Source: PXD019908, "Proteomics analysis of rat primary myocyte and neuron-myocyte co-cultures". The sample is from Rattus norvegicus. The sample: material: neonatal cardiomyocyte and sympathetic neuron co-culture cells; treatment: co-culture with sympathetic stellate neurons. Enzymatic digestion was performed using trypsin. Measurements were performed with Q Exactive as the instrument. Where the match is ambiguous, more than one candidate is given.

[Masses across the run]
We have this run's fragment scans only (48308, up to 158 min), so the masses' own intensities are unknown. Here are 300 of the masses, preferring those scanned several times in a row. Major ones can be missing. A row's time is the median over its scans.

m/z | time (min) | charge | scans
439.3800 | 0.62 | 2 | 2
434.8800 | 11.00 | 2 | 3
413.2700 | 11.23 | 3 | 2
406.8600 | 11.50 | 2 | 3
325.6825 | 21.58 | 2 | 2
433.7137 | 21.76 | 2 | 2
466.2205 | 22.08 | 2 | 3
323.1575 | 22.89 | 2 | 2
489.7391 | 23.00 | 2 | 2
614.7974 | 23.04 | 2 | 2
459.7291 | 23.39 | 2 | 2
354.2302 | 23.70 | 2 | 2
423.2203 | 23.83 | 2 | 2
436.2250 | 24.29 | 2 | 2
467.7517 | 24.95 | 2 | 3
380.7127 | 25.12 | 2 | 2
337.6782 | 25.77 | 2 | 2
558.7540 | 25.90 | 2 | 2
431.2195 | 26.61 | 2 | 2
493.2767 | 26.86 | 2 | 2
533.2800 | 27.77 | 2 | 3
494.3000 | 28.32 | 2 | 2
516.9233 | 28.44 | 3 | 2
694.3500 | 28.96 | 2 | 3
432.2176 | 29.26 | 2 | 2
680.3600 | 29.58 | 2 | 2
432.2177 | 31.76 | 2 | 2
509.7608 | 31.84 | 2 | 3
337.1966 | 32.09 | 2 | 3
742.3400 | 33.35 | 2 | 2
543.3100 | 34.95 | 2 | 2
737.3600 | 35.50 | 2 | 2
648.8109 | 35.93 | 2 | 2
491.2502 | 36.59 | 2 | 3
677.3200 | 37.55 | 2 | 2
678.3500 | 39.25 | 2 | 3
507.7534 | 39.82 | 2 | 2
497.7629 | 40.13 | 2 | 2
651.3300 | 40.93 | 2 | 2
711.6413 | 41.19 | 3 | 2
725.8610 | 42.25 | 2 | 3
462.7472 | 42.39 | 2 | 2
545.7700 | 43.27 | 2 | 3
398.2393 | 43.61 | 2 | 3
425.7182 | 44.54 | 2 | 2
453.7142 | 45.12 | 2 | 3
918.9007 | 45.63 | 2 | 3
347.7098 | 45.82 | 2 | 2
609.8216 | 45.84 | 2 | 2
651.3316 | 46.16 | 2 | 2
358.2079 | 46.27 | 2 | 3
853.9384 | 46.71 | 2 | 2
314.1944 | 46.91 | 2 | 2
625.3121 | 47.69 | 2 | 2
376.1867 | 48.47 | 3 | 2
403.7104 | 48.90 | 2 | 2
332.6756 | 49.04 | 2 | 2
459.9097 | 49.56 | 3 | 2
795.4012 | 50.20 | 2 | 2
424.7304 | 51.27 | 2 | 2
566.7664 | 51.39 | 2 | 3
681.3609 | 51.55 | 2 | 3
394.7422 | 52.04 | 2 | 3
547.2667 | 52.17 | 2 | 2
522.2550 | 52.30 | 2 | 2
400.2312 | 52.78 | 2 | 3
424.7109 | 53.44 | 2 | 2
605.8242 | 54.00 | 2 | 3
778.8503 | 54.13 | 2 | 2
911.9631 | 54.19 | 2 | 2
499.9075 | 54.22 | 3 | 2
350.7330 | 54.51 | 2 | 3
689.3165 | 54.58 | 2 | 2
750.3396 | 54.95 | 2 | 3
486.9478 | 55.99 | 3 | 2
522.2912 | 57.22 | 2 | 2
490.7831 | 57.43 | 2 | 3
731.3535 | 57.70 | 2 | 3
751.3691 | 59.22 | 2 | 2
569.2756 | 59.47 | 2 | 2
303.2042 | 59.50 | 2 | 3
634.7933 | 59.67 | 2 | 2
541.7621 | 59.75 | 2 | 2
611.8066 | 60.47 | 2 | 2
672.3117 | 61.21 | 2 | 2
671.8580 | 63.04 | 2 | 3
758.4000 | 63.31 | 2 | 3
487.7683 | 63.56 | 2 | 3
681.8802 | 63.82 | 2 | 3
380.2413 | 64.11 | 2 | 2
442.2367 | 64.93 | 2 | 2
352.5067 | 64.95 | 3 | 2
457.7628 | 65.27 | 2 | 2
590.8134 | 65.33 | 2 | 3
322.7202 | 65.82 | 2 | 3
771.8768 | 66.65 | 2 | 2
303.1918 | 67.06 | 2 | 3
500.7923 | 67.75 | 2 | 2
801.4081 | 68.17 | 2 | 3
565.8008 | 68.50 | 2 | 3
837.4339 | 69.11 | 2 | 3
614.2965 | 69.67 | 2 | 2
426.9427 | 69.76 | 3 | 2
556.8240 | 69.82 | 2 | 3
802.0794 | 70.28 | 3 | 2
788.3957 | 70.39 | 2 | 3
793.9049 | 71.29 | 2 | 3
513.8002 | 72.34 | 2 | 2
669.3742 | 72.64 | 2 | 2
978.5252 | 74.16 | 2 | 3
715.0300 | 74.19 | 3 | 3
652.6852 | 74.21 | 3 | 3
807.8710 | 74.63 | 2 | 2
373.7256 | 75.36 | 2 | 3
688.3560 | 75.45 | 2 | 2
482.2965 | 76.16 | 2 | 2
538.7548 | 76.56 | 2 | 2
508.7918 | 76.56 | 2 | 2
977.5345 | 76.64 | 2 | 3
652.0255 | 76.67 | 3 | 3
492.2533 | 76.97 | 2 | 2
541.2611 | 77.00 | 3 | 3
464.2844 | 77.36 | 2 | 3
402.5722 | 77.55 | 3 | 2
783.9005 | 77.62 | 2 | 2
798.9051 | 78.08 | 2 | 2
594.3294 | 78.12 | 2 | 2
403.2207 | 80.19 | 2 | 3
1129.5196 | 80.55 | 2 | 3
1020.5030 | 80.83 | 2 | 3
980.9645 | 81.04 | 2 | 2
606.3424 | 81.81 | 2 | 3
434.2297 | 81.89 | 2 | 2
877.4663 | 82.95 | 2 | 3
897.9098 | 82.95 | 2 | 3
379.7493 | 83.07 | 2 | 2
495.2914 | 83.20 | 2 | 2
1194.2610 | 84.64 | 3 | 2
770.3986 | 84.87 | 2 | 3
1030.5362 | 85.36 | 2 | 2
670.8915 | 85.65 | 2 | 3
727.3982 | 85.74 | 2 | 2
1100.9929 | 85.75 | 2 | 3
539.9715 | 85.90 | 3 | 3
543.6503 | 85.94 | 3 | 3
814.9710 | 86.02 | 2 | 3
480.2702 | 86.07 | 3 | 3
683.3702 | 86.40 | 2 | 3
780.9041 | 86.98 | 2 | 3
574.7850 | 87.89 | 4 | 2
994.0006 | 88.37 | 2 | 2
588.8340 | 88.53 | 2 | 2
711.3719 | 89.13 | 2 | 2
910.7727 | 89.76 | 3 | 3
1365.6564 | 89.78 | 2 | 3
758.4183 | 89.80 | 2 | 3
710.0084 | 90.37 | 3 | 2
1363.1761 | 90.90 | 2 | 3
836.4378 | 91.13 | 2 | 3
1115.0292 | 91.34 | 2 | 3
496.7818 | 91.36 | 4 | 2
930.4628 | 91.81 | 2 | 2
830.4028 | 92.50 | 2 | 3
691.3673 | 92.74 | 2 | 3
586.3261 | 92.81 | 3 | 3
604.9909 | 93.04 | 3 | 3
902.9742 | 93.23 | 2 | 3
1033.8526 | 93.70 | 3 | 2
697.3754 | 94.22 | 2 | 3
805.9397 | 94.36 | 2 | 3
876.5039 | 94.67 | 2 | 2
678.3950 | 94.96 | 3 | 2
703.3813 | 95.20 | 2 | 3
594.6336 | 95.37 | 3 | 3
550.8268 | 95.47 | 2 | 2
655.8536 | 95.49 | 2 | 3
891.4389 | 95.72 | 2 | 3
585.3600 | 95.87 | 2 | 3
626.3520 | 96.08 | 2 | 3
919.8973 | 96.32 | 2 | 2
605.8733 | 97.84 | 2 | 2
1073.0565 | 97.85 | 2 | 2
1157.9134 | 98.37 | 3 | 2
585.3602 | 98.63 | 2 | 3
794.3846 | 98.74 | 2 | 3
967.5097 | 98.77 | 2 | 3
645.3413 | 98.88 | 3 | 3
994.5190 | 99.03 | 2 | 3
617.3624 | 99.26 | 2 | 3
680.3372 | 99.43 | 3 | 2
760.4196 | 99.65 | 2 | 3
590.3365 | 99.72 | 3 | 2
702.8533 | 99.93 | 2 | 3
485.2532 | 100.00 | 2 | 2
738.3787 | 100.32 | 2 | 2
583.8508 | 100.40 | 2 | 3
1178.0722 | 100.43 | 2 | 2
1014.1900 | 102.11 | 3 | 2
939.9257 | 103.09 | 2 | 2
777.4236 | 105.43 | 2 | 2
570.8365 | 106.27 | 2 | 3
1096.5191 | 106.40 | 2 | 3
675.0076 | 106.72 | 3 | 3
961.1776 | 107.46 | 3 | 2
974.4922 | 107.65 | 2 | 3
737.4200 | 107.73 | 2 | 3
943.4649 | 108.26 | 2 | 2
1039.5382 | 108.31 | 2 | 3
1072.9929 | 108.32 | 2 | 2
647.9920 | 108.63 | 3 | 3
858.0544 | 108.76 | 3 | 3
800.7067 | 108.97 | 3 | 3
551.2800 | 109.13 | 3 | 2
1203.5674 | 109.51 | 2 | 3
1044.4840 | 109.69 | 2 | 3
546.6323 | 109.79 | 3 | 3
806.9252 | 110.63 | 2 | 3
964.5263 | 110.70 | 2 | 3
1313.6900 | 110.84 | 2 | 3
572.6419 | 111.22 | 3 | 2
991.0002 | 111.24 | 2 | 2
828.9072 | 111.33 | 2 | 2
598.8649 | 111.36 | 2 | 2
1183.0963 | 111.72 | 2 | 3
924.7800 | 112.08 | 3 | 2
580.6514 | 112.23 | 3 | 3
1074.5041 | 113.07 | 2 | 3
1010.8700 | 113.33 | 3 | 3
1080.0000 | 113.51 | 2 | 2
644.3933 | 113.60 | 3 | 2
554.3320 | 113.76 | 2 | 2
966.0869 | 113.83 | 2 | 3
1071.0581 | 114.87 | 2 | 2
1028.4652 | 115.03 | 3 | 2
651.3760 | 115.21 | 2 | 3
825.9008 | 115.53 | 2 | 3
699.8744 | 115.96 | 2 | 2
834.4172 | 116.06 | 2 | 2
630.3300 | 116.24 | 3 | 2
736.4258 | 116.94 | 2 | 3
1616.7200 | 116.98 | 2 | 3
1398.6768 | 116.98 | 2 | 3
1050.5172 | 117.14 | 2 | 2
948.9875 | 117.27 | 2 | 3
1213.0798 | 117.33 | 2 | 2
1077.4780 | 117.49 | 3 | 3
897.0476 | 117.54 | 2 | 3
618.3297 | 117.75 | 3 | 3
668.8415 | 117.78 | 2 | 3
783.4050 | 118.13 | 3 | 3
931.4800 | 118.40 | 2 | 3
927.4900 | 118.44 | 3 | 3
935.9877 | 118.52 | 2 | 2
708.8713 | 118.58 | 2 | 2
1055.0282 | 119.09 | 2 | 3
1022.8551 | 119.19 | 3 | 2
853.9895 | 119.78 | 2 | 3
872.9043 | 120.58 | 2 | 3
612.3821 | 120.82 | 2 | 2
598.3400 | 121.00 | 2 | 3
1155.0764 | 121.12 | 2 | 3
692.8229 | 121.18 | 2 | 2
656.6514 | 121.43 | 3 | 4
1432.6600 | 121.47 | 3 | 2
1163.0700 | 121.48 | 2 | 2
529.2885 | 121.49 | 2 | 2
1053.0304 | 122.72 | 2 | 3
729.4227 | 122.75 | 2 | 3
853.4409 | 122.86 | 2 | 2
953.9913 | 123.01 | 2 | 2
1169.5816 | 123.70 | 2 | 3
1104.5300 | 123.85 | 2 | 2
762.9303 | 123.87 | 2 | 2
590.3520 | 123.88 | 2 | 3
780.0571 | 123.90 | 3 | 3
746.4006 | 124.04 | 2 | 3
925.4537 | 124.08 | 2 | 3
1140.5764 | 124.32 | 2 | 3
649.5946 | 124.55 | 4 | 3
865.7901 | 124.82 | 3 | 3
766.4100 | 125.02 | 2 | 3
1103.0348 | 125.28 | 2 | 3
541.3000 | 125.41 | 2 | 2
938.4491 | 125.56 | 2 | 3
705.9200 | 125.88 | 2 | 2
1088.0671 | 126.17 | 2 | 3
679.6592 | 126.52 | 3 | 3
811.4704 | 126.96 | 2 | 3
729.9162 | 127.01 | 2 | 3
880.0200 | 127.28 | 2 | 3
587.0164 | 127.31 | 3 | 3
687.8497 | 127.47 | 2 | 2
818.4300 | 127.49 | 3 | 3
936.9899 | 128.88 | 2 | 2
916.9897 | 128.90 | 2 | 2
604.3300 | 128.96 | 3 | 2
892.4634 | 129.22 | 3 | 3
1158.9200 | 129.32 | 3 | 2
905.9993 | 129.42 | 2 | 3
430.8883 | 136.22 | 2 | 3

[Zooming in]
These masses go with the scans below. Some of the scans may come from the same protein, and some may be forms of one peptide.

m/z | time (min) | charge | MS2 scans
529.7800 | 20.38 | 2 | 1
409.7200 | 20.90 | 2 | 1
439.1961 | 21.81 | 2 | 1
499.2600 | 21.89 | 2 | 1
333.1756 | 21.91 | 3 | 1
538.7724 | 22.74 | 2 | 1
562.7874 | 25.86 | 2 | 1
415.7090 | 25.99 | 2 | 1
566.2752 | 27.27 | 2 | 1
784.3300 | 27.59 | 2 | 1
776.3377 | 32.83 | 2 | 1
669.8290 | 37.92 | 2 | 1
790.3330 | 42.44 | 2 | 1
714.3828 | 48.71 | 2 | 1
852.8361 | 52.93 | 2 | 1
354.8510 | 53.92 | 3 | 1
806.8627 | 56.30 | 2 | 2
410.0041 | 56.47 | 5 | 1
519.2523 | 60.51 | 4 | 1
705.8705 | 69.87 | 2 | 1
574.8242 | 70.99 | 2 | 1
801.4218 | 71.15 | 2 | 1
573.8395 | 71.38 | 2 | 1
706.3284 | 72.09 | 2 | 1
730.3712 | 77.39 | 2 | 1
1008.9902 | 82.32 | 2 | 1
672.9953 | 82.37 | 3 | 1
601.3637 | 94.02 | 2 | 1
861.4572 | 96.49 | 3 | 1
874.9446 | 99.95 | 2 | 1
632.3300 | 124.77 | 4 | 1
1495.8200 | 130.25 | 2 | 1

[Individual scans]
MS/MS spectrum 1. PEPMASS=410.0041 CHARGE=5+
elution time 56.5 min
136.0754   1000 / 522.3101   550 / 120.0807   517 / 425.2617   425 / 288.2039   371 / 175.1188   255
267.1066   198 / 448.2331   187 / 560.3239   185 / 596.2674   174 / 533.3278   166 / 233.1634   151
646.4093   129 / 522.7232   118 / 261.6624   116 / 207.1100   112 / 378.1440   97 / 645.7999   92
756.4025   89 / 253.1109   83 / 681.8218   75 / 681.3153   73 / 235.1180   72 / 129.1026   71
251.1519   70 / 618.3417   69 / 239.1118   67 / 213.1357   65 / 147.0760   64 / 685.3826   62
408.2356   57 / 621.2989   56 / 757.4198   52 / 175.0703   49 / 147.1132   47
Potential peptides: {"HEEHERPEFVAYPHLR": "99%"}
Source protein: Cytochrome c oxidase subunit 6A1, mitochondrial (Cox6a1, P10818)
Annotation: 120.0807: immonium F; 136.0754: immonium Y; 175.1188: y1; 213.1357: y3++; 235.1180: int PH; 239.1118: a2; 251.1519: int HL; 261.6624: y4++; 267.1066: b2; 288.2039: y2; 378.1440: b3-H2O; 408.2356: y3-NH3; 425.2617: y3; 522.3101: y4; 522.7232: b8++; 596.2674: b9++; 645.7999: b10++; 681.3153: b11++; 681.8218: b11++ 13C; 685.3826: y5; 756.4025: y6

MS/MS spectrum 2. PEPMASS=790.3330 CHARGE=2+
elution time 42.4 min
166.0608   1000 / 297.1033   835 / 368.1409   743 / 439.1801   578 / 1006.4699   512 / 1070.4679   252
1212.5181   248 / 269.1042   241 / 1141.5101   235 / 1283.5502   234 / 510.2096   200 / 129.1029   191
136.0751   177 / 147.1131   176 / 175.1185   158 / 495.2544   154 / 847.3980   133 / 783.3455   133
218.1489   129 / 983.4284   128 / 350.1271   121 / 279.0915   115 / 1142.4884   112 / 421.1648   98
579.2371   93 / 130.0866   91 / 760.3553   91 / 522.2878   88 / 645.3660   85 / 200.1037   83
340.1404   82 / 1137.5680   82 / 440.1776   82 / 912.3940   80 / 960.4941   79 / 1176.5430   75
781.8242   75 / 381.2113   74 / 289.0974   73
Potential peptides: {"[+27.9949]-HMAAASAEC[+57.0215]QNYAK": "90%"}
Source protein: Ribosome-binding protein 1 (Rrbp1, F1M853)
Annotation: 129.1029: y1-H2O; 130.0866: y1-NH3; 136.0751: immonium Y; 147.1131: y1; 166.0608: b1; 218.1489: y2; 269.1042: a2; 279.0915: b2-H2O; 289.0974: int C[+57.0215]Q; 297.1033: b2; 340.1404: a3; 350.1271: b3-H2O; 368.1409: b3; 381.2113: y3; 421.1648: b4-H2O; 439.1801: b4; 495.2544: y4; 510.2096: b5; 579.2371: b6-H2O; 781.8242: prec-NH3++; 783.3455: y6; 912.3940: y7; 983.4284: y8; 1070.4679: y9; 1141.5101: y10; 1212.5181: y11; 1283.5502: y12

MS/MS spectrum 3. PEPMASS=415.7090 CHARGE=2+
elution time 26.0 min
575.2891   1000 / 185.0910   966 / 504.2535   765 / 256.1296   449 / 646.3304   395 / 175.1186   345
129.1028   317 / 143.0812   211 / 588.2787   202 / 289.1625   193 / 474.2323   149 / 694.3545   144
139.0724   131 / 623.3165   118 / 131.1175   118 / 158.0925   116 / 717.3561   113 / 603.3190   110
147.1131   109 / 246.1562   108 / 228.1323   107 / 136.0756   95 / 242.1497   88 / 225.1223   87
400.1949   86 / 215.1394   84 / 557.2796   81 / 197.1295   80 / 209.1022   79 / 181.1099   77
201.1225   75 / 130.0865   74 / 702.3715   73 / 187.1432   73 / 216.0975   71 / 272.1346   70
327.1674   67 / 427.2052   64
Potential peptides: {"[+42.0106]-AAAASQGGR": "99%"}
Source protein: Signal peptidase complex subunit 2 (Spcs2, D3ZD11)
Annotation: 143.0812: int AA; 158.0925: y1-NH3; 175.1186: y1; 185.0910: b2; 216.0975: int SQ; 228.1323: a3; 256.1296: b3; 272.1346: y3-NH3; 289.1625: y3; 327.1674: b4; 400.1949: y4-NH3; 504.2535: y5; 557.2796: y6-H2O; 575.2891: y6; 646.3304: y7; 717.3561: y8

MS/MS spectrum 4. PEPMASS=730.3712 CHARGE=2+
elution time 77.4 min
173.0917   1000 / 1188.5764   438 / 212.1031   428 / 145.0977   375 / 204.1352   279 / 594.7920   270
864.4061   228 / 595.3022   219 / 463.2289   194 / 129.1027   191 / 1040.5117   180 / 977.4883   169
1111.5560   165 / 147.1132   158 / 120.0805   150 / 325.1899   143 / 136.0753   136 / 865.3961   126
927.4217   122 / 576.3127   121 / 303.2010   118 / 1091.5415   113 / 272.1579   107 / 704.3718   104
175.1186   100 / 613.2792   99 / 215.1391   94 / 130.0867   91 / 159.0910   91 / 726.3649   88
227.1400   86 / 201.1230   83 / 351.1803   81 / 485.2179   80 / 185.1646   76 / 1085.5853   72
Potential peptides: {"LASPLNC[+57.0215]GAWDKK": "98%"}
Source protein: WD repeat and FYVE domain-containing protein 3 (Wdfy3, A0A8I6A7K7)
Annotation: 129.1027: y1-H2O; 130.0867: y1-NH3; 147.1132: y1; 159.0910: immonium W; 272.1579: b3; 485.2179: int PLNC[+57.0215]; 576.3127: y4; 594.7920: y10++; 613.2792: int PLNC[+57.0215]GA; 704.3718: y6; 864.4061: y7; 1091.5415: y9; 1188.5764: y10

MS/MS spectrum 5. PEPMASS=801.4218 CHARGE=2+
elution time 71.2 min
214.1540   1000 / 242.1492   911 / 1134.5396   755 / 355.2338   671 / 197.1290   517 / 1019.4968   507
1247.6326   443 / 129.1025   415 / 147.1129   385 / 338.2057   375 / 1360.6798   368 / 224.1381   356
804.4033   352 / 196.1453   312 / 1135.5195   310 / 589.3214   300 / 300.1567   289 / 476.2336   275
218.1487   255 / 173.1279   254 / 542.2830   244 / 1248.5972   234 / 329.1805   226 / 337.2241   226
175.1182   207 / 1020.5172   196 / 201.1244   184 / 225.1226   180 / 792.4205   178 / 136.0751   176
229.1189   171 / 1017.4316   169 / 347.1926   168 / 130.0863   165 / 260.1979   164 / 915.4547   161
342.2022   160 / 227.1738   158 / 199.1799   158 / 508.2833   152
Potential peptides: {"QLLLDSQSQLEEAK": "99%"}
Source protein: Ribosome-binding protein 1 (Rrbp1, F1M853)
Annotation: 129.1025: y1-H2O; 130.0863: y1-NH3; 147.1129: y1; 199.1799: int LL-CO; 201.1244: y2-NH3; 214.1540: a2; 218.1487: y2; 224.1381: b2-H2O; 225.1226: b2-NH3; 227.1738: int LL; 229.1189: int LD; 242.1492: b2; 329.1805: y3-H2O; 337.2241: b3-H2O; 338.2057: b3-NH3; 342.2022: int LLD; 347.1926: y3; 355.2338: b3; 476.2336: y4; 589.3214: y5; 792.4205: prec-H2O++; 804.4033: y7; 915.4547: y8-NH3; 1019.4968: y9; 1134.5396: y10; 1247.6326: y11; 1360.6798: y12

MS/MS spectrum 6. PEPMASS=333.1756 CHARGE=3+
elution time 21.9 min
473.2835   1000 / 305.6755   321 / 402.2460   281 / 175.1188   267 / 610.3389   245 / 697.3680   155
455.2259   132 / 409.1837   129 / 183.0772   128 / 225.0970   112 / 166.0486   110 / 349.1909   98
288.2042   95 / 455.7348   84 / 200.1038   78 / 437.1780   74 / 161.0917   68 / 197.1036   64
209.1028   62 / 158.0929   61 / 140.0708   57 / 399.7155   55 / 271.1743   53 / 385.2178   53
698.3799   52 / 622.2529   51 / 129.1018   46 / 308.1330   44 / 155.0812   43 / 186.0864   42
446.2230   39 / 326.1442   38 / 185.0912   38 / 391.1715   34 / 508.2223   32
Potential peptides: {"AQTSHANLR": "99%"}
Source protein: Ribosome-binding protein 1 (Rrbp1, F1M853)
Annotation: 158.0929: y1-NH3; 175.1188: y1; 183.0772: b2-NH3; 186.0864: int AN; 197.1036: int SH-CO; 200.1038: b2; 209.1028: int HA; 225.0970: int SH; 271.1743: y2-NH3; 288.2042: y2; 305.6755: y5++; 308.1330: int TSH-H2O; 326.1442: int TSH; 349.1909: y6++; 385.2178: y3-NH3; 399.7155: y7++; 402.2460: y3; 455.2259: y8-NH3++; 473.2835: y4; 508.2223: b5-NH3; 610.3389: y5; 697.3680: y6

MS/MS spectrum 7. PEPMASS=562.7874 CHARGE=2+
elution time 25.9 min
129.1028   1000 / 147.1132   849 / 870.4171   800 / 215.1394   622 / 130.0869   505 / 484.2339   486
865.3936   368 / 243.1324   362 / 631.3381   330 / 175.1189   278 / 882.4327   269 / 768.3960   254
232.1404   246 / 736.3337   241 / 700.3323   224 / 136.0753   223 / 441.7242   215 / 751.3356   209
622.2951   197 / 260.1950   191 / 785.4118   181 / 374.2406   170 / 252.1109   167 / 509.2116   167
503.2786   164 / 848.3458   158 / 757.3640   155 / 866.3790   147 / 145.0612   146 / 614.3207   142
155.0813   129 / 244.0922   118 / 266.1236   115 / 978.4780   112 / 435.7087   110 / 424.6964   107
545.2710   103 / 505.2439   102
Potential peptides: {"LENHQENLK": "99%"}
Source protein: Cell growth-regulating nucleolar protein (Lyar, Q6AYK5)
Annotation: 129.1028: y1-H2O; 130.0869: y1-NH3; 147.1132: y1; 215.1394: a2; 243.1324: b2; 244.0922: int EN; 252.1109: int NH; 260.1950: y2; 266.1236: int HQ; 374.2406: y3; 441.7242: y7++; 503.2786: y4; 509.2116: int ENHQ; 614.3207: y5-NH3; 622.2951: b5; 631.3381: y5; 751.3356: b6; 768.3960: y6; 848.3458: b7-NH3; 865.3936: b7; 882.4327: y7; 978.4780: b8

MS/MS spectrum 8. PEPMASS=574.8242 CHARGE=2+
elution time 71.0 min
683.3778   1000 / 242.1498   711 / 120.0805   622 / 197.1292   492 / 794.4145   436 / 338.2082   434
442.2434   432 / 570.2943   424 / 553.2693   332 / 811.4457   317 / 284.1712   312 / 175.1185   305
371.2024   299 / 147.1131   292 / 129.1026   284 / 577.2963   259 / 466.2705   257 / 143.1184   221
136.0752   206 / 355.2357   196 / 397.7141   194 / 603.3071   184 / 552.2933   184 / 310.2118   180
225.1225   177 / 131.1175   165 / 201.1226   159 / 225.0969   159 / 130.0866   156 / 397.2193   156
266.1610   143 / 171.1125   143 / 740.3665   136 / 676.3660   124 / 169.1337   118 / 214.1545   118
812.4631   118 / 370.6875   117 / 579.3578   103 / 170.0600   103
Potential peptides: {"[-17.0265]-QILQLQASHK": "99%"}
Source protein: Ribosome-binding protein 1 (Rrbp1, F1M853)
Annotation: 129.1026: y1-H2O; 130.0866: y1-NH3; 147.1131: y1; 197.1292: a2; 214.1545: int LQ-CO; 225.0969: int SH; 225.1225: b2; 242.1498: int LQ; 266.1610: y2-H2O; 284.1712: y2; 310.2118: a3; 338.2082: b3; 355.2357: int ILQ; 371.2024: y3; 397.2193: y7-H2O++; 397.7141: y7-NH3++; 442.2434: y4; 466.2705: b4; 552.2933: y5-H2O; 553.2693: y5-NH3; 570.2943: y5; 579.3578: b5; 683.3778: y6; 794.4145: y7-NH3; 811.4457: y7

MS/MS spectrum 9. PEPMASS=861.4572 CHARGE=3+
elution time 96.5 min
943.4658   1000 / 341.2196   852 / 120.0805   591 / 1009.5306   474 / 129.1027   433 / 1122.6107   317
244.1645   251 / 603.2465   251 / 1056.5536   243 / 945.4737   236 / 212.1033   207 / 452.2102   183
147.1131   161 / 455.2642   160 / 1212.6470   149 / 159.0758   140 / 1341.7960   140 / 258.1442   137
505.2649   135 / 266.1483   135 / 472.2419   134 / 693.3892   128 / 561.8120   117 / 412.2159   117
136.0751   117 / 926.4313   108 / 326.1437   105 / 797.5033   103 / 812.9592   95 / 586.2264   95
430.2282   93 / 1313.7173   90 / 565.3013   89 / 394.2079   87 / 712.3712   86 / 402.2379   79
Potential peptides: {"ASASLKPPAADLFTGVLPNNYNPPK": "90%"}
Source protein: Alpha-mannosidase (Man2b1, F7FG85)
Annotation: 120.0805: immonium F; 129.1027: y1-H2O; 136.0751: immonium Y; 147.1131: y1; 159.0758: b2; 212.1033: b3-H2O; 244.1645: y2; 258.1442: int TGV; 266.1483: int PPA; 326.1437: int PNN; 341.2196: y3; 402.2379: a5; 412.2159: b5-H2O; 430.2282: b5; 455.2642: y4; 472.2419: y8++; 505.2649: b11++; 561.8120: b12++; 565.3013: int PPAADL; 926.4313: y8-NH3; 943.4658: y8; 1009.5306: b11; 1056.5536: y9; 1122.6107: b12; 1212.6470: y11

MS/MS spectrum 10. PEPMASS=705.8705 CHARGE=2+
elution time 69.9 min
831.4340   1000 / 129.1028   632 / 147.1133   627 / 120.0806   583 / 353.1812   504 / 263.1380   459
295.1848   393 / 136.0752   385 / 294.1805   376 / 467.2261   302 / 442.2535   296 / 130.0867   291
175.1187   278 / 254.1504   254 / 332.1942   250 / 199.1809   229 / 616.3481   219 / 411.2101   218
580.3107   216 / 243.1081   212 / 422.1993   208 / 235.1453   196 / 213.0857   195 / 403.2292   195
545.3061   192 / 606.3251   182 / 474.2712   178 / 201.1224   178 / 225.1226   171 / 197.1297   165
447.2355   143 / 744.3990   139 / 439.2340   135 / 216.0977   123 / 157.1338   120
Potential peptides: {"[-17.0265]-QLQNISQAAAAGGAK": "99%"}
Source protein: Cytoplasmic dynein 1 heavy chain 1 (Dync1h1, P38650)
Annotation: 129.1028: y1-H2O; 130.0867: y1-NH3; 147.1133: y1; 197.1297: a2; 201.1224: y2-NH3; 216.0977: int SQ; 225.1226: b2; 243.1081: int QN; 332.1942: y4; 353.1812: b3; 403.2292: y5; 439.2340: a4; 467.2261: b4; 474.2712: y6; 545.3061: y7; 580.3107: b5; 616.3481: y8; 744.3990: y9; 831.4340: y10

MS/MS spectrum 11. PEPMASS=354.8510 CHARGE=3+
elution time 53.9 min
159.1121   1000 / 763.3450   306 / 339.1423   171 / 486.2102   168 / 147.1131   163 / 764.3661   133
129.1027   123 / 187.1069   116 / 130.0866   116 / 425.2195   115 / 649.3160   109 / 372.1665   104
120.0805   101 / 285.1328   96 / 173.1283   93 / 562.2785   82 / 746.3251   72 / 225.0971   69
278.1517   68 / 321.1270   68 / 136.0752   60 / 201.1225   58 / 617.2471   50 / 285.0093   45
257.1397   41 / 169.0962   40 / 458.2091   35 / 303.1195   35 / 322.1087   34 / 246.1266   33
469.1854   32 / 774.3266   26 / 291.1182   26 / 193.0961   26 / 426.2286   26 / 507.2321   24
Potential peptides: {"LSVNSHFMK": "99%"}
Source protein: Acyl carrier protein (Ndufab1, A6I8V9)
Annotation: 120.0805: immonium F; 129.1027: y1-H2O; 130.0866: y1-NH3; 147.1131: y1; 173.1283: a2; 201.1225: b2; 278.1517: y2; 321.1270: int NSH-H2O; 339.1423: int NSH; 372.1665: int SHF; 425.2195: y3; 486.2102: int NSHF; 562.2785: y4; 649.3160: y5; 746.3251: y6-NH3; 763.3450: y6

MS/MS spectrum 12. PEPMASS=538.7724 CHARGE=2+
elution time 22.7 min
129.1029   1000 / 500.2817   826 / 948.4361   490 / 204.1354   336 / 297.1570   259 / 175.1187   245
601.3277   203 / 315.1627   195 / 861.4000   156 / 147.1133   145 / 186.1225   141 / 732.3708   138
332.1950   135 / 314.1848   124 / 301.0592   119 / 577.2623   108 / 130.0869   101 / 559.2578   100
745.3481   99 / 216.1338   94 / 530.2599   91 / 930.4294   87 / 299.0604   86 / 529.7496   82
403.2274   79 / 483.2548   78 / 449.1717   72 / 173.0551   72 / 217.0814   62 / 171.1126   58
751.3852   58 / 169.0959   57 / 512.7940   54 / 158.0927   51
Potential peptides: {"KSEMTPAQGK": "99%"}
Source protein: Ribosome-binding protein 1 (Rrbp1, F1M853)
Annotation: 129.1029: y1-H2O; 130.0869: y1-NH3; 147.1133: y1; 169.0959: int PA; 186.1225: y2-H2O; 204.1354: y2; 216.1338: b2; 217.0814: int SE; 297.1570: int PAQ; 315.1627: y3-NH3; 332.1950: y3; 403.2274: y4; 449.1717: int SEMT; 483.2548: y5-NH3; 500.2817: y5; 530.2599: prec-NH3++; 559.2578: b5-H2O; 577.2623: b5; 601.3277: y6; 732.3708: y7; 745.3481: b7; 861.4000: y8; 930.4294: b9; 948.4361: y9

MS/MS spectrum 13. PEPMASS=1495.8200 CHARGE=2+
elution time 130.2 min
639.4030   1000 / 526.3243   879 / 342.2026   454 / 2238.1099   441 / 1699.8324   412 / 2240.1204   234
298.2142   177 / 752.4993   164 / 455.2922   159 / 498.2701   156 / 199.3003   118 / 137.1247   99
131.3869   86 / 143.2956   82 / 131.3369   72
Potential peptides: {"EVLLALLPELSIPAHQNYADWLQEVK with an M+1 precursor": "55%"}
Source protein: Ribosome-binding protein 1 (Rrbp1, F1M853), if the peptide is right
Annotation: 298.2142: int LLA; 342.2026: b3; 455.2922: b4; 526.3243: b5; 639.4030: b6; 752.4993: b7; 2238.1099: y19

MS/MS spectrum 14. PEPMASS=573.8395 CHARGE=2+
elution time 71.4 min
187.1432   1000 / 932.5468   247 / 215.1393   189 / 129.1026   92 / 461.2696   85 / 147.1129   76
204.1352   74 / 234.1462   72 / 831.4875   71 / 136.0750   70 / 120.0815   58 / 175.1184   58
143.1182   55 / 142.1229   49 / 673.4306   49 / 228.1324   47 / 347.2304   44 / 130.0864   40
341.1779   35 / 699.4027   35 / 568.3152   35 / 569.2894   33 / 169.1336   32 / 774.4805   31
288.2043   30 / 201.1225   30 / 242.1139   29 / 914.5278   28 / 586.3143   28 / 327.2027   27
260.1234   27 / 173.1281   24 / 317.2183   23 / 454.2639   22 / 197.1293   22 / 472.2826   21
Potential peptides: {"TITGTVLNISK": "99%"}
Source protein: Ribosomal L1 domain-containing protein 1 (Rsl1d1, Q7TQ86)
Annotation: 129.1026: y1-H2O; 130.0864: y1-NH3; 147.1129: y1; 173.1281: int TV-CO; 187.1432: a2; 197.1293: b2-H2O; 201.1225: int TV; 215.1393: b2; 234.1462: y2; 242.1139: int TGT-H2O; 260.1234: int TGT; 327.2027: int VLN; 347.2304: y3; 461.2696: y4; 673.4306: y6; 774.4805: y7; 831.4875: y8; 914.5278: y9-H2O; 932.5468: y9

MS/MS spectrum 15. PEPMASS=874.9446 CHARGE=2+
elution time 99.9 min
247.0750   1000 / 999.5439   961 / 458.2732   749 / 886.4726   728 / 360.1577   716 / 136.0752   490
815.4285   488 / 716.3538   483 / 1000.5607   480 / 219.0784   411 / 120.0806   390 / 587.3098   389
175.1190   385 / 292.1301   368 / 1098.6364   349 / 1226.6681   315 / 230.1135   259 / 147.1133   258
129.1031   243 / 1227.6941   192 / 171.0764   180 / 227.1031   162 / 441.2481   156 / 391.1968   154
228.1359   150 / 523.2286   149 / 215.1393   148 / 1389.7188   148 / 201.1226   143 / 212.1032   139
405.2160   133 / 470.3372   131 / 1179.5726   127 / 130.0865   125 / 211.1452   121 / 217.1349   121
Potential peptides: {"DMLYQVLAVEEPSVR": "99%"}
Source protein: Sepiapterin reductase (Spr, P18297)
Annotation: 136.0752: immonium Y; 175.1190: y1; 219.0784: a2; 227.1031: int EP; 228.1359: int QV; 247.0750: b2; 292.1301: int YQ; 360.1577: b3; 391.1968: int YQV; 405.2160: int LYQ; 441.2481: y4-NH3; 458.2732: y4; 523.2286: b4; 587.3098: y5; 716.3538: y6; 815.4285: y7; 886.4726: y8; 999.5439: y9; 1098.6364: y10; 1226.6681: y11; 1389.7188: y12

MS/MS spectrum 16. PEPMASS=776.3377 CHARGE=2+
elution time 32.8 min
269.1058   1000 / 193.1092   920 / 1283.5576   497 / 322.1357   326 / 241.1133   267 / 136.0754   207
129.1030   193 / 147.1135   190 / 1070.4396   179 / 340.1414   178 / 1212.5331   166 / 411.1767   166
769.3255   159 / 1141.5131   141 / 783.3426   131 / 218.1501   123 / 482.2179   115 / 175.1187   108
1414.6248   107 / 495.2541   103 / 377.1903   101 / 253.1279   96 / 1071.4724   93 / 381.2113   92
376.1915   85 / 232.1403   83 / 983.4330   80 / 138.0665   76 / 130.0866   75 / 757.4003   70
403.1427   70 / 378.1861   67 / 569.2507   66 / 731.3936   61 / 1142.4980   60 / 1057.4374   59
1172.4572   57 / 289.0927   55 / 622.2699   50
Relative to scan 2, the neutral mass is about 27.99 Da lighter. The peaks in common include that scan's y2, y3, y4, y6, y8, y10, y11 and y12. Shifted by that mass: scan 2's b2 to 269.1058, b3 to 340.1414, b5 to 482.2179.
Potential peptides: {"HMAAASAEC[+57.0215]QNYAK": "99%"}
Source protein: Ribosome-binding protein 1 (Rrbp1, F1M853)
Annotation: 129.1030: y1-H2O; 130.0866: y1-NH3; 136.0754: immonium Y; 147.1135: y1; 218.1501: y2; 241.1133: a2; 269.1058: b2; 322.1357: b3-H2O; 340.1414: b3; 381.2113: y3; 411.1767: b4; 482.2179: b5; 495.2541: y4; 569.2507: b6; 622.2699: b7-H2O; 769.3255: b8; 783.3426: y6; 983.4330: y8; 1057.4374: b10; 1070.4396: y9; 1141.5131: y10; 1212.5331: y11; 1283.5576: y12; 1414.6248: y13

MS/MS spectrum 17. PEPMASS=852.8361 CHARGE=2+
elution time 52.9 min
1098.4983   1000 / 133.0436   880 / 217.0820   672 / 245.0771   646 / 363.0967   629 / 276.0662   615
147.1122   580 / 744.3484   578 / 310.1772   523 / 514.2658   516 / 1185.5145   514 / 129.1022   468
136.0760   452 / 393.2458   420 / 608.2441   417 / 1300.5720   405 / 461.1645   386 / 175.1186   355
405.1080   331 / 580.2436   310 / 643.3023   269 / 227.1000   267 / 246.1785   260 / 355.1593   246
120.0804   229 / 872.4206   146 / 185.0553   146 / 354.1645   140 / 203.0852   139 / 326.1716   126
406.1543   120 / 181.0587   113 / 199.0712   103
Potential peptides: {"DEC[+57.0215]DSPEQTEGFYK": "99%"}
Source protein: Ribosomal L1 domain-containing protein 1 (Rsl1d1, Q7TQ86)
Annotation: 120.0804: immonium F; 129.1022: y1-H2O; 133.0436: immonium C(cam); 136.0760: immonium Y; 147.1122: y1; 217.0820: a2; 245.0771: b2; 276.0662: int C[+57.0215]D; 310.1772: y2; 355.1593: int PEQ; 363.0967: int C[+57.0215]DS; 405.1080: b3; 514.2658: y4; 643.3023: y5; 744.3484: y6; 872.4206: y7; 1098.4983: y9; 1300.5720: y11

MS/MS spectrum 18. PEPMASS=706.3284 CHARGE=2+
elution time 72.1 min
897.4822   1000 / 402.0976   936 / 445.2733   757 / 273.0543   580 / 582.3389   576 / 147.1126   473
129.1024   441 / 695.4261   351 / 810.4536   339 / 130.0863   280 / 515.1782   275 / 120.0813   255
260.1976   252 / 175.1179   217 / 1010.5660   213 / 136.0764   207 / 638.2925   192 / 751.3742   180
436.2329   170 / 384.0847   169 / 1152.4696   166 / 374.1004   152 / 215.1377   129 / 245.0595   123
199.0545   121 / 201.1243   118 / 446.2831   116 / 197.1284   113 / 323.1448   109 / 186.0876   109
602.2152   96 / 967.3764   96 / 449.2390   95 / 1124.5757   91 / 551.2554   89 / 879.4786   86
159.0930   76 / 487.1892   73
Potential peptides: {"C[+39.9949]EELSDLHGQLK": "75%"}
Source protein: Ribosome-binding protein 1 (Rrbp1, F1M853), if the peptide is right
Annotation: 129.1024: y1-H2O; 130.0863: y1-NH3; 147.1126: y1; 186.0876: int GQ; 201.1243: int LS; 245.0595: a2; 260.1976: y2; 273.0543: b2; 323.1448: int HGQ; 374.1004: a3; 384.0847: b3-H2O; 402.0976: b3; 436.2329: int LHGQ; 445.2733: y4; 449.2390: y8++; 487.1892: a4; 515.1782: b4; 582.3389: y5; 602.2152: b5; 695.4261: y6; 810.4536: y7; 879.4786: y8-H2O; 897.4822: y8; 967.3764: b8; 1010.5660: y9; 1152.4696: b10

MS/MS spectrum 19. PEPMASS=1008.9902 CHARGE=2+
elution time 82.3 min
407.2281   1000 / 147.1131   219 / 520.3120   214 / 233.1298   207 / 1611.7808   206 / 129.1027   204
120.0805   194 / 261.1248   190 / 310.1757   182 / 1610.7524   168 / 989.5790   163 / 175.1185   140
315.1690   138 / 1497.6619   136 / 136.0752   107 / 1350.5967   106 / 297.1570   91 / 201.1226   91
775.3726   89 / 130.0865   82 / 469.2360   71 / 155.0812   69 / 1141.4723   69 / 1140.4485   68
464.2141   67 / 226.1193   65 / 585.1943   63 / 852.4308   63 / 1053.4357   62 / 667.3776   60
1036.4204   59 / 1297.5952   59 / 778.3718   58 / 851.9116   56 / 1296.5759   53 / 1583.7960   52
Potential peptides: {"KGEPGPPDC[+57.0215]DSPLFLPYK": "99%"}
Source protein: Ribosome-binding protein 1 (Rrbp1, F1M853)
Annotation: 120.0805: immonium F; 129.1027: y1-H2O; 130.0865: y1-NH3; 136.0752: immonium Y; 147.1131: y1; 155.0812: int PG; 233.1298: int PY-CO; 261.1248: int PY; 297.1570: b3-H2O; 310.1757: y2; 315.1690: b3; 407.2281: y3; 464.2141: int PGPPD; 469.2360: b5; 520.3120: y4; 585.1943: int PPDC[+57.0215]D; 667.3776: y5; 778.3718: b8; 851.9116: y15++; 1053.4357: b10; 1140.4485: b11; 1350.5967: b13; 1497.6619: b14; 1610.7524: b15

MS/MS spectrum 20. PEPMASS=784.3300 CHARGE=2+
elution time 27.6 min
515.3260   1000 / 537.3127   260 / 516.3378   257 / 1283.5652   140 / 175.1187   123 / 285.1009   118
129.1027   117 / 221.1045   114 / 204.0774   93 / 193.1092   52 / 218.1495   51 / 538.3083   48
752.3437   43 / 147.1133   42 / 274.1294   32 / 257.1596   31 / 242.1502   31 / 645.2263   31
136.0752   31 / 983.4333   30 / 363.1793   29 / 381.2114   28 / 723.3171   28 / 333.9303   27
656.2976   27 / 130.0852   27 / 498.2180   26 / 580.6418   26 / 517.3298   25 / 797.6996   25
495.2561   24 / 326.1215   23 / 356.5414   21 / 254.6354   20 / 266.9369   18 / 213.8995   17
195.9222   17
Relative to scan 16, this peptide measures about 15.98 Da heavier. The peaks in common include scan 16's y1, y2, y3, y4, y8 and y12.
Potential peptides: {"HM[+15.9949]AAASAEC[+57.0215]QNYAK": "90%"}
Source protein: Ribosome-binding protein 1 (Rrbp1, F1M853)
Annotation: 129.1027: y1-H2O; 130.0852: y1-NH3; 136.0752: immonium Y; 147.1133: y1; 218.1495: y2; 221.1045: b2-CH4SO; 285.1009: b2; 363.1793: b4-CH4SO; 381.2114: y3; 495.2561: y4; 498.2180: b5; 983.4333: y8; 1283.5652: y12

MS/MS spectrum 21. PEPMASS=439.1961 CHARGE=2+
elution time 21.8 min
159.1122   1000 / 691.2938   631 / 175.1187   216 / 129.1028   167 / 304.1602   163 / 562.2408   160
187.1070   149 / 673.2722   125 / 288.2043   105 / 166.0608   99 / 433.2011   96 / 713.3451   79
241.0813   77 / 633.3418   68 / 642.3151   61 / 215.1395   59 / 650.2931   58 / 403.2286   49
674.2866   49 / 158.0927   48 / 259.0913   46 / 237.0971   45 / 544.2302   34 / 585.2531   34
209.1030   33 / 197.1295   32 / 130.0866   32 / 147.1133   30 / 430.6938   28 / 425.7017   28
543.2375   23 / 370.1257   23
Potential peptides: {"SVEEEER": "99%"}
Source protein: Ribosome-binding protein 1 (Rrbp1, F1M853)
Annotation: 158.0927: y1-NH3; 159.1122: a2; 175.1187: y1; 187.1070: b2; 241.0813: int EE-H2O; 259.0913: int EE; 304.1602: y2; 433.2011: y3; 544.2302: y4-H2O; 562.2408: y4; 673.2722: y5-H2O; 691.2938: y5

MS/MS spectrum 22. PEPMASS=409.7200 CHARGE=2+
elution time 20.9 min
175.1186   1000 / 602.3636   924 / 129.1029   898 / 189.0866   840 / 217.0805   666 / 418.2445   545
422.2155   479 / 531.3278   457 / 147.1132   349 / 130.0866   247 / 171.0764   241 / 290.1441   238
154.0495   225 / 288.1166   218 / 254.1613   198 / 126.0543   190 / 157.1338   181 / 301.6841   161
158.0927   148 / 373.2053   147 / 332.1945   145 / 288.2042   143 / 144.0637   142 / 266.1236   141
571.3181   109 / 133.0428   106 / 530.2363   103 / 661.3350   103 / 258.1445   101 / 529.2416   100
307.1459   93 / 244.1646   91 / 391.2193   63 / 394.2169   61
Potential peptides: {"SEALKDR": "99%"}
Source protein: Cytoplasmic dynein 1 heavy chain 1 (Dync1h1, P38650)
Annotation: 158.0927: y1-NH3; 175.1186: y1; 189.0866: a2; 217.0805: b2; 288.1166: b3; 290.1441: y2; 301.6841: y5++; 418.2445: y3; 531.3278: y4; 602.3636: y5

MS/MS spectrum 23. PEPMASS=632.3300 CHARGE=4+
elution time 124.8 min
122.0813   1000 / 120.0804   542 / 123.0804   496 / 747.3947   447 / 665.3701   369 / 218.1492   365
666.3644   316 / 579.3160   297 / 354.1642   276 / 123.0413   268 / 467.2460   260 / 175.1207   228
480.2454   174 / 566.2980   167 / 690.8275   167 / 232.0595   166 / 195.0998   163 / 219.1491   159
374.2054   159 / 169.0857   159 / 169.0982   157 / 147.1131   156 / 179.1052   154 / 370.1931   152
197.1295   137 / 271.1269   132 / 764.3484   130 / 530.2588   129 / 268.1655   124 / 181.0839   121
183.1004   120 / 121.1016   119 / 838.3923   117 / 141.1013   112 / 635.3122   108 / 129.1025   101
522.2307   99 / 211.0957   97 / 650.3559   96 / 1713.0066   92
Potential peptides: {"GDLSGHFEHVMVALITAPAVFDAK with an M+1 precursor": "90%"}
Source protein: Annexin A3 (Anxa3, P14669)
Annotation: 120.0804: immonium F; 129.1025: y1-H2O; 147.1131: y1; 218.1492: y2; 268.1655: int PAV; 374.2054: y7++; 467.2460: int HVMV; 480.2454: y4; 530.2588: int PAVFD; 579.3160: y5; 650.3559: y6; 690.8275: b13++; 747.3947: y7

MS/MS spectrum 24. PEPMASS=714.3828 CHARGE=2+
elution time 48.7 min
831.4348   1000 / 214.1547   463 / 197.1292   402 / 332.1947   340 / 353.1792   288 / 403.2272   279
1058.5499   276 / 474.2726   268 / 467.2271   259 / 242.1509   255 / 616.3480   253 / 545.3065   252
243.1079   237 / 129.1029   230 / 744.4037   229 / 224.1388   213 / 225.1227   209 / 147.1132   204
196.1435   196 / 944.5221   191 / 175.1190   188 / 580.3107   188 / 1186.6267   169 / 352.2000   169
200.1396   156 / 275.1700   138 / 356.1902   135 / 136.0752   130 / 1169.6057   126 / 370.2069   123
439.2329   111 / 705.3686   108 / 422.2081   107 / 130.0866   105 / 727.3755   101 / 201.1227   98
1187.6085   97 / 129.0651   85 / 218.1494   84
Against scan 10, the neutral mass is about 17.02 Da heavier. The peaks in common include scan 10's y1, y4, y5, y6, y7, y8, y9 and y10. Shifted by that mass: scan 10's b2 to 242.1509, b3 to 370.2069.
Potential peptides: {"QLQNISQAAAAGGAK": "99%"}
Source protein: Cytoplasmic dynein 1 heavy chain 1 (Dync1h1, P38650)
Annotation: 129.0651: int AG; 129.1029: y1-H2O; 130.0866: y1-NH3; 147.1132: y1; 200.1396: y2-H2O; 201.1227: y2-NH3; 214.1547: a2; 218.1494: y2; 224.1388: b2-H2O; 225.1227: b2-NH3; 242.1509: b2; 243.1079: int QN; 275.1700: y3; 332.1947: y4; 352.2000: b3-H2O; 353.1792: b3-NH3; 370.2069: b3; 403.2272: y5; 467.2271: b4-NH3; 474.2726: y6; 545.3065: y7; 580.3107: b5-NH3; 616.3480: y8; 705.3686: prec-H2O++; 727.3755: y9-NH3; 744.4037: y9; 831.4348: y10; 944.5221: y11; 1058.5499: y12; 1169.6057: y13-NH3; 1186.6267: y13

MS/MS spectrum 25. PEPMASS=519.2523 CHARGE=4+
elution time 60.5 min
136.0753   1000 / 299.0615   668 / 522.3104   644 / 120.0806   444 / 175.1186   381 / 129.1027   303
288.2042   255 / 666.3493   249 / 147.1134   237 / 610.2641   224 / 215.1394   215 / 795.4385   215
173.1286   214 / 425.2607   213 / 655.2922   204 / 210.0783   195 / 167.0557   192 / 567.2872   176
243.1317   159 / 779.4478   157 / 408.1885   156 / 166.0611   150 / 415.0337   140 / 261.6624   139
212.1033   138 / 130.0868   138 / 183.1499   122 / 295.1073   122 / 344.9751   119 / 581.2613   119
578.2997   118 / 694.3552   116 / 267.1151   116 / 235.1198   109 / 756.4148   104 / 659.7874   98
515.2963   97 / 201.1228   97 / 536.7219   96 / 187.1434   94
Relative to scan 1, this peptide measures about 28.00 Da heavier. The peaks in common include that scan's y1, y2, y3, y4, y4++ and y6. Shifted by that mass, divided by the ion's charge: scan 1's b2 to 295.1073, b8++ to 536.7219, b9++ to 610.2641, b10++ to 659.7874.
Potential peptides: {"[+27.9949]-HEEHERPEFVAYPHLR": "75%"}
Source protein: Cytochrome c oxidase subunit 6A1, mitochondrial (Cox6a1, P10818), if the peptide is right
Annotation: 120.0806: immonium F; 136.0753: immonium Y; 166.0611: b1; 175.1186: y1; 235.1198: int PH; 261.6624: y4++; 288.2042: y2; 295.1073: b2; 425.2607: y3; 522.3104: y4; 536.7219: b8++; 610.2641: b9++; 659.7874: b10++; 756.4148: y6

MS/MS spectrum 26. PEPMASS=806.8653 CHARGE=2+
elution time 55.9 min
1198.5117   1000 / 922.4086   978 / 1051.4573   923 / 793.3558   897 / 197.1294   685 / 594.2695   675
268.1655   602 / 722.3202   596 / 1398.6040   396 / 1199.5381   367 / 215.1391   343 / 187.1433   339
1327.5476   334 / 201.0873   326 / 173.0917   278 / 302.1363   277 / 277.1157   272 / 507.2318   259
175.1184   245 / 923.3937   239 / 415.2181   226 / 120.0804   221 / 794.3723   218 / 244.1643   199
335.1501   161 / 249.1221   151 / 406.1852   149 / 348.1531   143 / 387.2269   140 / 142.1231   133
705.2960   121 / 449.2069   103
Potential peptides: {"LTAEFEEAQSTAC[+57.0215]R": "99%"}
Source protein: Ribosome-binding protein 1 (Rrbp1, F1M853)
Annotation: 120.0804: immonium F; 173.0917: int TA; 175.1184: y1; 187.1433: a2; 197.1294: b2-H2O; 201.0873: int AE; 215.1391: b2; 249.1221: int EF-CO; 268.1655: b3-H2O; 277.1157: int EF; 302.1363: int TAE; 335.1501: y2; 348.1531: int AEF; 406.1852: y3; 415.2181: b4; 507.2318: y4; 594.2695: y5; 705.2960: y6-NH3; 722.3202: y6; 793.3558: y7; 922.4086: y8; 1051.4573: y9; 1198.5117: y10; 1327.5476: y11; 1398.6040: y12

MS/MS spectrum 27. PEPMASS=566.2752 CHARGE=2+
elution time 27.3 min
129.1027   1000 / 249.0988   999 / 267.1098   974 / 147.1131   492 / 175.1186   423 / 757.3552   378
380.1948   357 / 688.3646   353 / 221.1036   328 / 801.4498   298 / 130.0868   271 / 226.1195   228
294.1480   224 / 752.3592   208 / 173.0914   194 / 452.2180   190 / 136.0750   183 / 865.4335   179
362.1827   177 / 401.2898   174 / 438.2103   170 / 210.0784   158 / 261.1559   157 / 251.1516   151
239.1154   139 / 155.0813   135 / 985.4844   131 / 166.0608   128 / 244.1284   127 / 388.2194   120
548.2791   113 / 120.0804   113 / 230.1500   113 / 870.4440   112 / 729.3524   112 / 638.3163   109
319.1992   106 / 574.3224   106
Potential peptides: {"EHINSVSAM[+15.9949]K": "99%"}
Source protein: Cytoplasmic dynein 1 heavy chain 1 (Dync1h1, P38650)
Annotation: 129.1027: y1-H2O; 130.0868: y1-NH3; 147.1131: y1; 230.1500: y2-CH4SO; 239.1154: a2; 249.0988: b2-H2O; 251.1516: int HI; 267.1098: b2; 294.1480: y2; 362.1827: b3-H2O; 380.1948: b3; 388.2194: y4-CH4SO; 452.2180: y4; 574.3224: y6-CH4SO; 638.3163: y6; 688.3646: y7-CH4SO; 752.3592: y7; 801.4498: y8-CH4SO; 865.4335: y8; 985.4844: y9-NH3

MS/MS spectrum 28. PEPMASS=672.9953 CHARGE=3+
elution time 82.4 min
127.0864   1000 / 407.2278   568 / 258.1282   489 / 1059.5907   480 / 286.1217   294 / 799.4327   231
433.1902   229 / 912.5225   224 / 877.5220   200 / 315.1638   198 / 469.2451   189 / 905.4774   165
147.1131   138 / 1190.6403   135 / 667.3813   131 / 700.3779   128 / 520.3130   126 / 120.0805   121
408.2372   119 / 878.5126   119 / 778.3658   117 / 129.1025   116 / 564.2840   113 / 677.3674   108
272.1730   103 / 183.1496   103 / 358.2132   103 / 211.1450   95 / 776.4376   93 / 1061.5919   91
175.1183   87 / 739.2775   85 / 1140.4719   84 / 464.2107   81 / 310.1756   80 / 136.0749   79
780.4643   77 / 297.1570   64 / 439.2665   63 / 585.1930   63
Same neutral mass as scan 19, at another charge and at about the same time. Shared peaks include that scan's b5, b8, b11, y1, y2, y3, y4 and y5.
Potential peptides: {"KGEPGPPDC[+57.0215]DSPLFLPYK": "99%"}
Source protein: Ribosome-binding protein 1 (Rrbp1, F1M853)
Annotation: 120.0805: immonium F; 129.1025: y1-H2O; 136.0749: immonium Y; 147.1131: y1; 297.1570: b3-H2O; 310.1756: y2; 315.1638: b3; 358.2132: int PLF; 407.2278: y3; 439.2665: y7++; 464.2107: int PGPPD; 469.2451: b5; 520.3130: y4; 585.1930: int PPDC[+57.0215]D; 667.3813: y5; 778.3658: b8; 780.4643: y6; 877.5220: y7; 1140.4719: b11

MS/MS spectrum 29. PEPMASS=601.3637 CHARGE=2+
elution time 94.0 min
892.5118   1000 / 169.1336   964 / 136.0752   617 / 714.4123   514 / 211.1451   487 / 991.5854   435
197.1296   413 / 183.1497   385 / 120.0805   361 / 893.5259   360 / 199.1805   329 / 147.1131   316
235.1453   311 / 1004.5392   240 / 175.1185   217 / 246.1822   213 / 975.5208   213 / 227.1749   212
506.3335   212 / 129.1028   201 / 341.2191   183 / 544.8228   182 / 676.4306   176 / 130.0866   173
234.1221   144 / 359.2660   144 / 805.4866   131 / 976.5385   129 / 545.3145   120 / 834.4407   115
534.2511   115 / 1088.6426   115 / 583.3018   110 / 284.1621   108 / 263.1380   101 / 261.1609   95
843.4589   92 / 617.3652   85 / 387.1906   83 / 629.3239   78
Potential peptides: {"LPVSEGIFLVK": "99%"}
Source protein: Alpha-mannosidase (Man2b1, F7FG85)
Annotation: 120.0805: immonium F; 129.1028: y1-H2O; 130.0866: y1-NH3; 147.1131: y1; 169.1336: int PV-CO; 183.1497: a2; 197.1296: int PV; 211.1451: b2; 246.1822: y2; 261.1609: int IF; 284.1621: int PVS; 359.2660: y3; 387.1906: int SEGI; 506.3335: y4; 544.8228: y10++; 583.3018: b6; 676.4306: y6; 805.4866: y7; 843.4589: b8; 892.5118: y8; 991.5854: y9; 1088.6426: y10

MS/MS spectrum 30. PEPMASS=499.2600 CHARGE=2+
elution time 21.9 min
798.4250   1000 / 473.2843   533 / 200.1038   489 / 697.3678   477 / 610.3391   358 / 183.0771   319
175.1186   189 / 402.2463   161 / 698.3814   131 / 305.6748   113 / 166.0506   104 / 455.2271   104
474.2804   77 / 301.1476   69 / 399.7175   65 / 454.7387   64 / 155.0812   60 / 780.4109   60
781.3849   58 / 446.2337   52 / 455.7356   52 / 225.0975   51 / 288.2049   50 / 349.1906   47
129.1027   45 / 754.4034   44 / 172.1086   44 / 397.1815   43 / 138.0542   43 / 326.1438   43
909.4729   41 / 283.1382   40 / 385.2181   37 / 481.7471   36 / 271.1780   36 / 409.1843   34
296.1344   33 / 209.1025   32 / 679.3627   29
Same neutral mass as scan 6, in a different charge state and at about the same time. The peaks in common include that scan's y2, y3, y4, y5, y5++, y6, y6++ and y7++.
Potential peptides: {"AQTSHANLR": "99%"}
Source protein: Ribosome-binding protein 1 (Rrbp1, F1M853)
Annotation: 172.1086: a2; 175.1186: y1; 183.0771: b2-NH3; 200.1038: b2; 209.1025: int HA; 225.0975: int SH; 271.1780: y2-NH3; 283.1382: b3-H2O; 288.2049: y2; 296.1344: int SHA; 301.1476: b3; 305.6748: y5++; 326.1438: int TSH; 349.1906: y6++; 385.2181: y3-NH3; 397.1815: int TSHA; 399.7175: y7++; 402.2463: y3; 454.7387: y8-H2O++; 455.2271: y8-NH3++; 473.2843: y4; 610.3391: y5; 679.3627: y6-H2O; 697.3678: y6; 780.4109: y7-H2O; 781.3849: y7-NH3; 798.4250: y7

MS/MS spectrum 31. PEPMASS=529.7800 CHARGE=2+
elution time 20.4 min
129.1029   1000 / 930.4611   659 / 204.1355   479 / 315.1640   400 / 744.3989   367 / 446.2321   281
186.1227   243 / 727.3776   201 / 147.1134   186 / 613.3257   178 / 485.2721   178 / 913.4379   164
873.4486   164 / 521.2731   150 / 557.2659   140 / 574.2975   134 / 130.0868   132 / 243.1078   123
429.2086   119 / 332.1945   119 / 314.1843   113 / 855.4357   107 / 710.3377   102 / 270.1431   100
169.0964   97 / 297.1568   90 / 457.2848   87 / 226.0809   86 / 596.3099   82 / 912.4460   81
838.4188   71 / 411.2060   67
Potential peptides: {"KGEGLQNQGK": "99%"}
Source protein: Ribosome-binding protein 1 (Rrbp1, F1M853)
Annotation: 129.1029: y1-H2O; 130.0868: y1-NH3; 147.1134: y1; 169.0964: b2-NH3; 186.1227: b2; 204.1355: y2; 243.1078: int QN; 297.1568: b3-H2O; 314.1843: y3-H2O; 315.1640: b3; 332.1945: y3; 429.2086: y4-NH3; 446.2321: y4; 485.2721: b5; 521.2731: prec-NH3++; 557.2659: y5-NH3; 574.2975: y5; 596.3099: b6-NH3; 613.3257: b6; 710.3377: b7-NH3; 727.3776: b7; 744.3989: y7; 838.4188: b8-NH3; 855.4357: b8; 873.4486: y8; 912.4460: b9; 913.4379: y9-NH3; 930.4611: y9

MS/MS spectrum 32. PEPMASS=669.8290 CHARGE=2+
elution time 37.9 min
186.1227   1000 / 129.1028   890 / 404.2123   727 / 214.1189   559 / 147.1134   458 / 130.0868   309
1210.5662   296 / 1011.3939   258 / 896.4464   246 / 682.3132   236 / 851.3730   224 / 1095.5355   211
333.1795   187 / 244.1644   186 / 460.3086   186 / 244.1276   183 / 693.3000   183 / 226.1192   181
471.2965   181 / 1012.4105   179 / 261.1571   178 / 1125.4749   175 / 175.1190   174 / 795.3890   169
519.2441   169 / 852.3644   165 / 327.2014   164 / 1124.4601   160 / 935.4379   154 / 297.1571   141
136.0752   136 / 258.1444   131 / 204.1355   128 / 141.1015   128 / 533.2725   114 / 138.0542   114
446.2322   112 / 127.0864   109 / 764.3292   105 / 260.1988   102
Potential peptides: {"KDAQTLYDAGEK": "99%"}
Source protein: Annexin A3 (Anxa3, P14669)
Annotation: 129.1028: y1-H2O; 130.0868: y1-NH3; 136.0752: immonium Y; 147.1134: y1; 226.1192: b2-H2O; 244.1276: b2; 258.1444: y2-H2O; 297.1571: b3-H2O; 333.1795: y3; 404.2123: y4; 519.2441: y5; 682.3132: y6; 795.3890: y7; 896.4464: y8; 935.4379: b8; 1095.5355: y10; 1210.5662: y11
Another precursor seems to contribute: NVLC[+57.0215]SAC[+57.0215]SGQGGK (2+), giving 204.1355: y2; 214.1189: b2; 261.1571: y3; 327.2014: b3; 533.2725: y6; 693.3000: y7; 851.3730: y9

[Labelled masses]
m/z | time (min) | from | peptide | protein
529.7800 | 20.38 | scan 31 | KGEGLQNQGK | Rrbp1
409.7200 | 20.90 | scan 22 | SEALKDR | Dync1h1
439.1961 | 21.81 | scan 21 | SVEEEER | Rrbp1
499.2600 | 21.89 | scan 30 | AQTSHANLR | Rrbp1
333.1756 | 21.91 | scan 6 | AQTSHANLR | Rrbp1
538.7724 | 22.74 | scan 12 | KSEMTPAQGK | Rrbp1
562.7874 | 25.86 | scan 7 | LENHQENLK | Lyar
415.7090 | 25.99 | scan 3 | [+42.0106]-AAAASQGGR | Spcs2
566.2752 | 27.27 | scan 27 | EHINSVSAM[+15.9949]K | Dync1h1
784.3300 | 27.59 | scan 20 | HM[+15.9949]AAASAEC[+57.0215]QNYAK | Rrbp1
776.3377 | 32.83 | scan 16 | HMAAASAEC[+57.0215]QNYAK | Rrbp1
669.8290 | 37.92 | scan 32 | KDAQTLYDAGEK | Anxa3
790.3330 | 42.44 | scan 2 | [+27.9949]-HMAAASAEC[+57.0215]QNYAK | Rrbp1
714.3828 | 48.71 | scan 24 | QLQNISQAAAAGGAK | Dync1h1
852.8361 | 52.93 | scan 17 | DEC[+57.0215]DSPEQTEGFYK | Rsl1d1
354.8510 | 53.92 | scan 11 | LSVNSHFMK | Ndufab1
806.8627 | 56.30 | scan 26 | LTAEFEEAQSTAC[+57.0215]R | Rrbp1
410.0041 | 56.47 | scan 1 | HEEHERPEFVAYPHLR | Cox6a1
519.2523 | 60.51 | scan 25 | [+27.9949]-HEEHERPEFVAYPHLR (uncertain) | Cox6a1, if the peptide is right
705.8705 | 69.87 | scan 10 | [-17.0265]-QLQNISQAAAAGGAK | Dync1h1
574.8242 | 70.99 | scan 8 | [-17.0265]-QILQLQASHK | Rrbp1
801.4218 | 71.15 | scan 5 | QLLLDSQSQLEEAK | Rrbp1
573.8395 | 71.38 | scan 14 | TITGTVLNISK | Rsl1d1
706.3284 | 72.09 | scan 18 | C[+39.9949]EELSDLHGQLK (uncertain) | Rrbp1, if the peptide is right
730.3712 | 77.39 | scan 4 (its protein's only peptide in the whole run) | LASPLNC[+57.0215]GAWDKK | Wdfy3 (rests on one peptide)
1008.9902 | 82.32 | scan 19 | KGEPGPPDC[+57.0215]DSPLFLPYK | Rrbp1
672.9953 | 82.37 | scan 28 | KGEPGPPDC[+57.0215]DSPLFLPYK | Rrbp1
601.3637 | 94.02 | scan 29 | LPVSEGIFLVK | Man2b1
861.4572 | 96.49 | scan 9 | ASASLKPPAADLFTGVLPNNYNPPK | Man2b1
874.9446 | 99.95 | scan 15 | DMLYQVLAVEEPSVR | Spr
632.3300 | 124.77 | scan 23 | GDLSGHFEHVMVALITAPAVFDAK with an M+1 precursor | Anxa3
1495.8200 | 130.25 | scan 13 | EVLLALLPELSIPAHQNYADWLQEVK with an M+1 precursor (uncertain) | Rrbp1, if the peptide is right

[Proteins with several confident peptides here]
- Scans 2, 5, 6, 8, 12, 16, 19, 20, 21, 26, 28, 30 and 31: 9 peptides of Ribosome-binding protein 1 (Rrbp1, F1M853). These scans cover residues 391-400, 651-660, 684-701, 915-924, 944-952, 1195-1201, 1255-1268, 1275-1288 and 1354-1367 of its 1453 residues. Scans 13 and 18 may belong here too.
- Scans 9 and 29: 2 peptides of Alpha-mannosidase (Man2b1, F7FG85). These scans cover residues 252-276 and 539-549 of its 1020 residues.
- Scans 10, 22, 24 and 27: 3 peptides of Cytoplasmic dynein 1 heavy chain 1 (Dync1h1, P38650). These scans cover residues 1403-1409, 1497-1506 and 4486-4500 of its 4644 residues.
- Scans 14 and 17: 2 peptides of Ribosomal L1 domain-containing protein 1 (Rsl1d1, Q7TQ86). These scans cover residues 71-84 and 166-176 of its 540 residues.
- Scans 23 and 32: 2 peptides of Annexin A3 (Anxa3, P14669). These scans cover residues 75-98 and 178-189 of its 324 residues.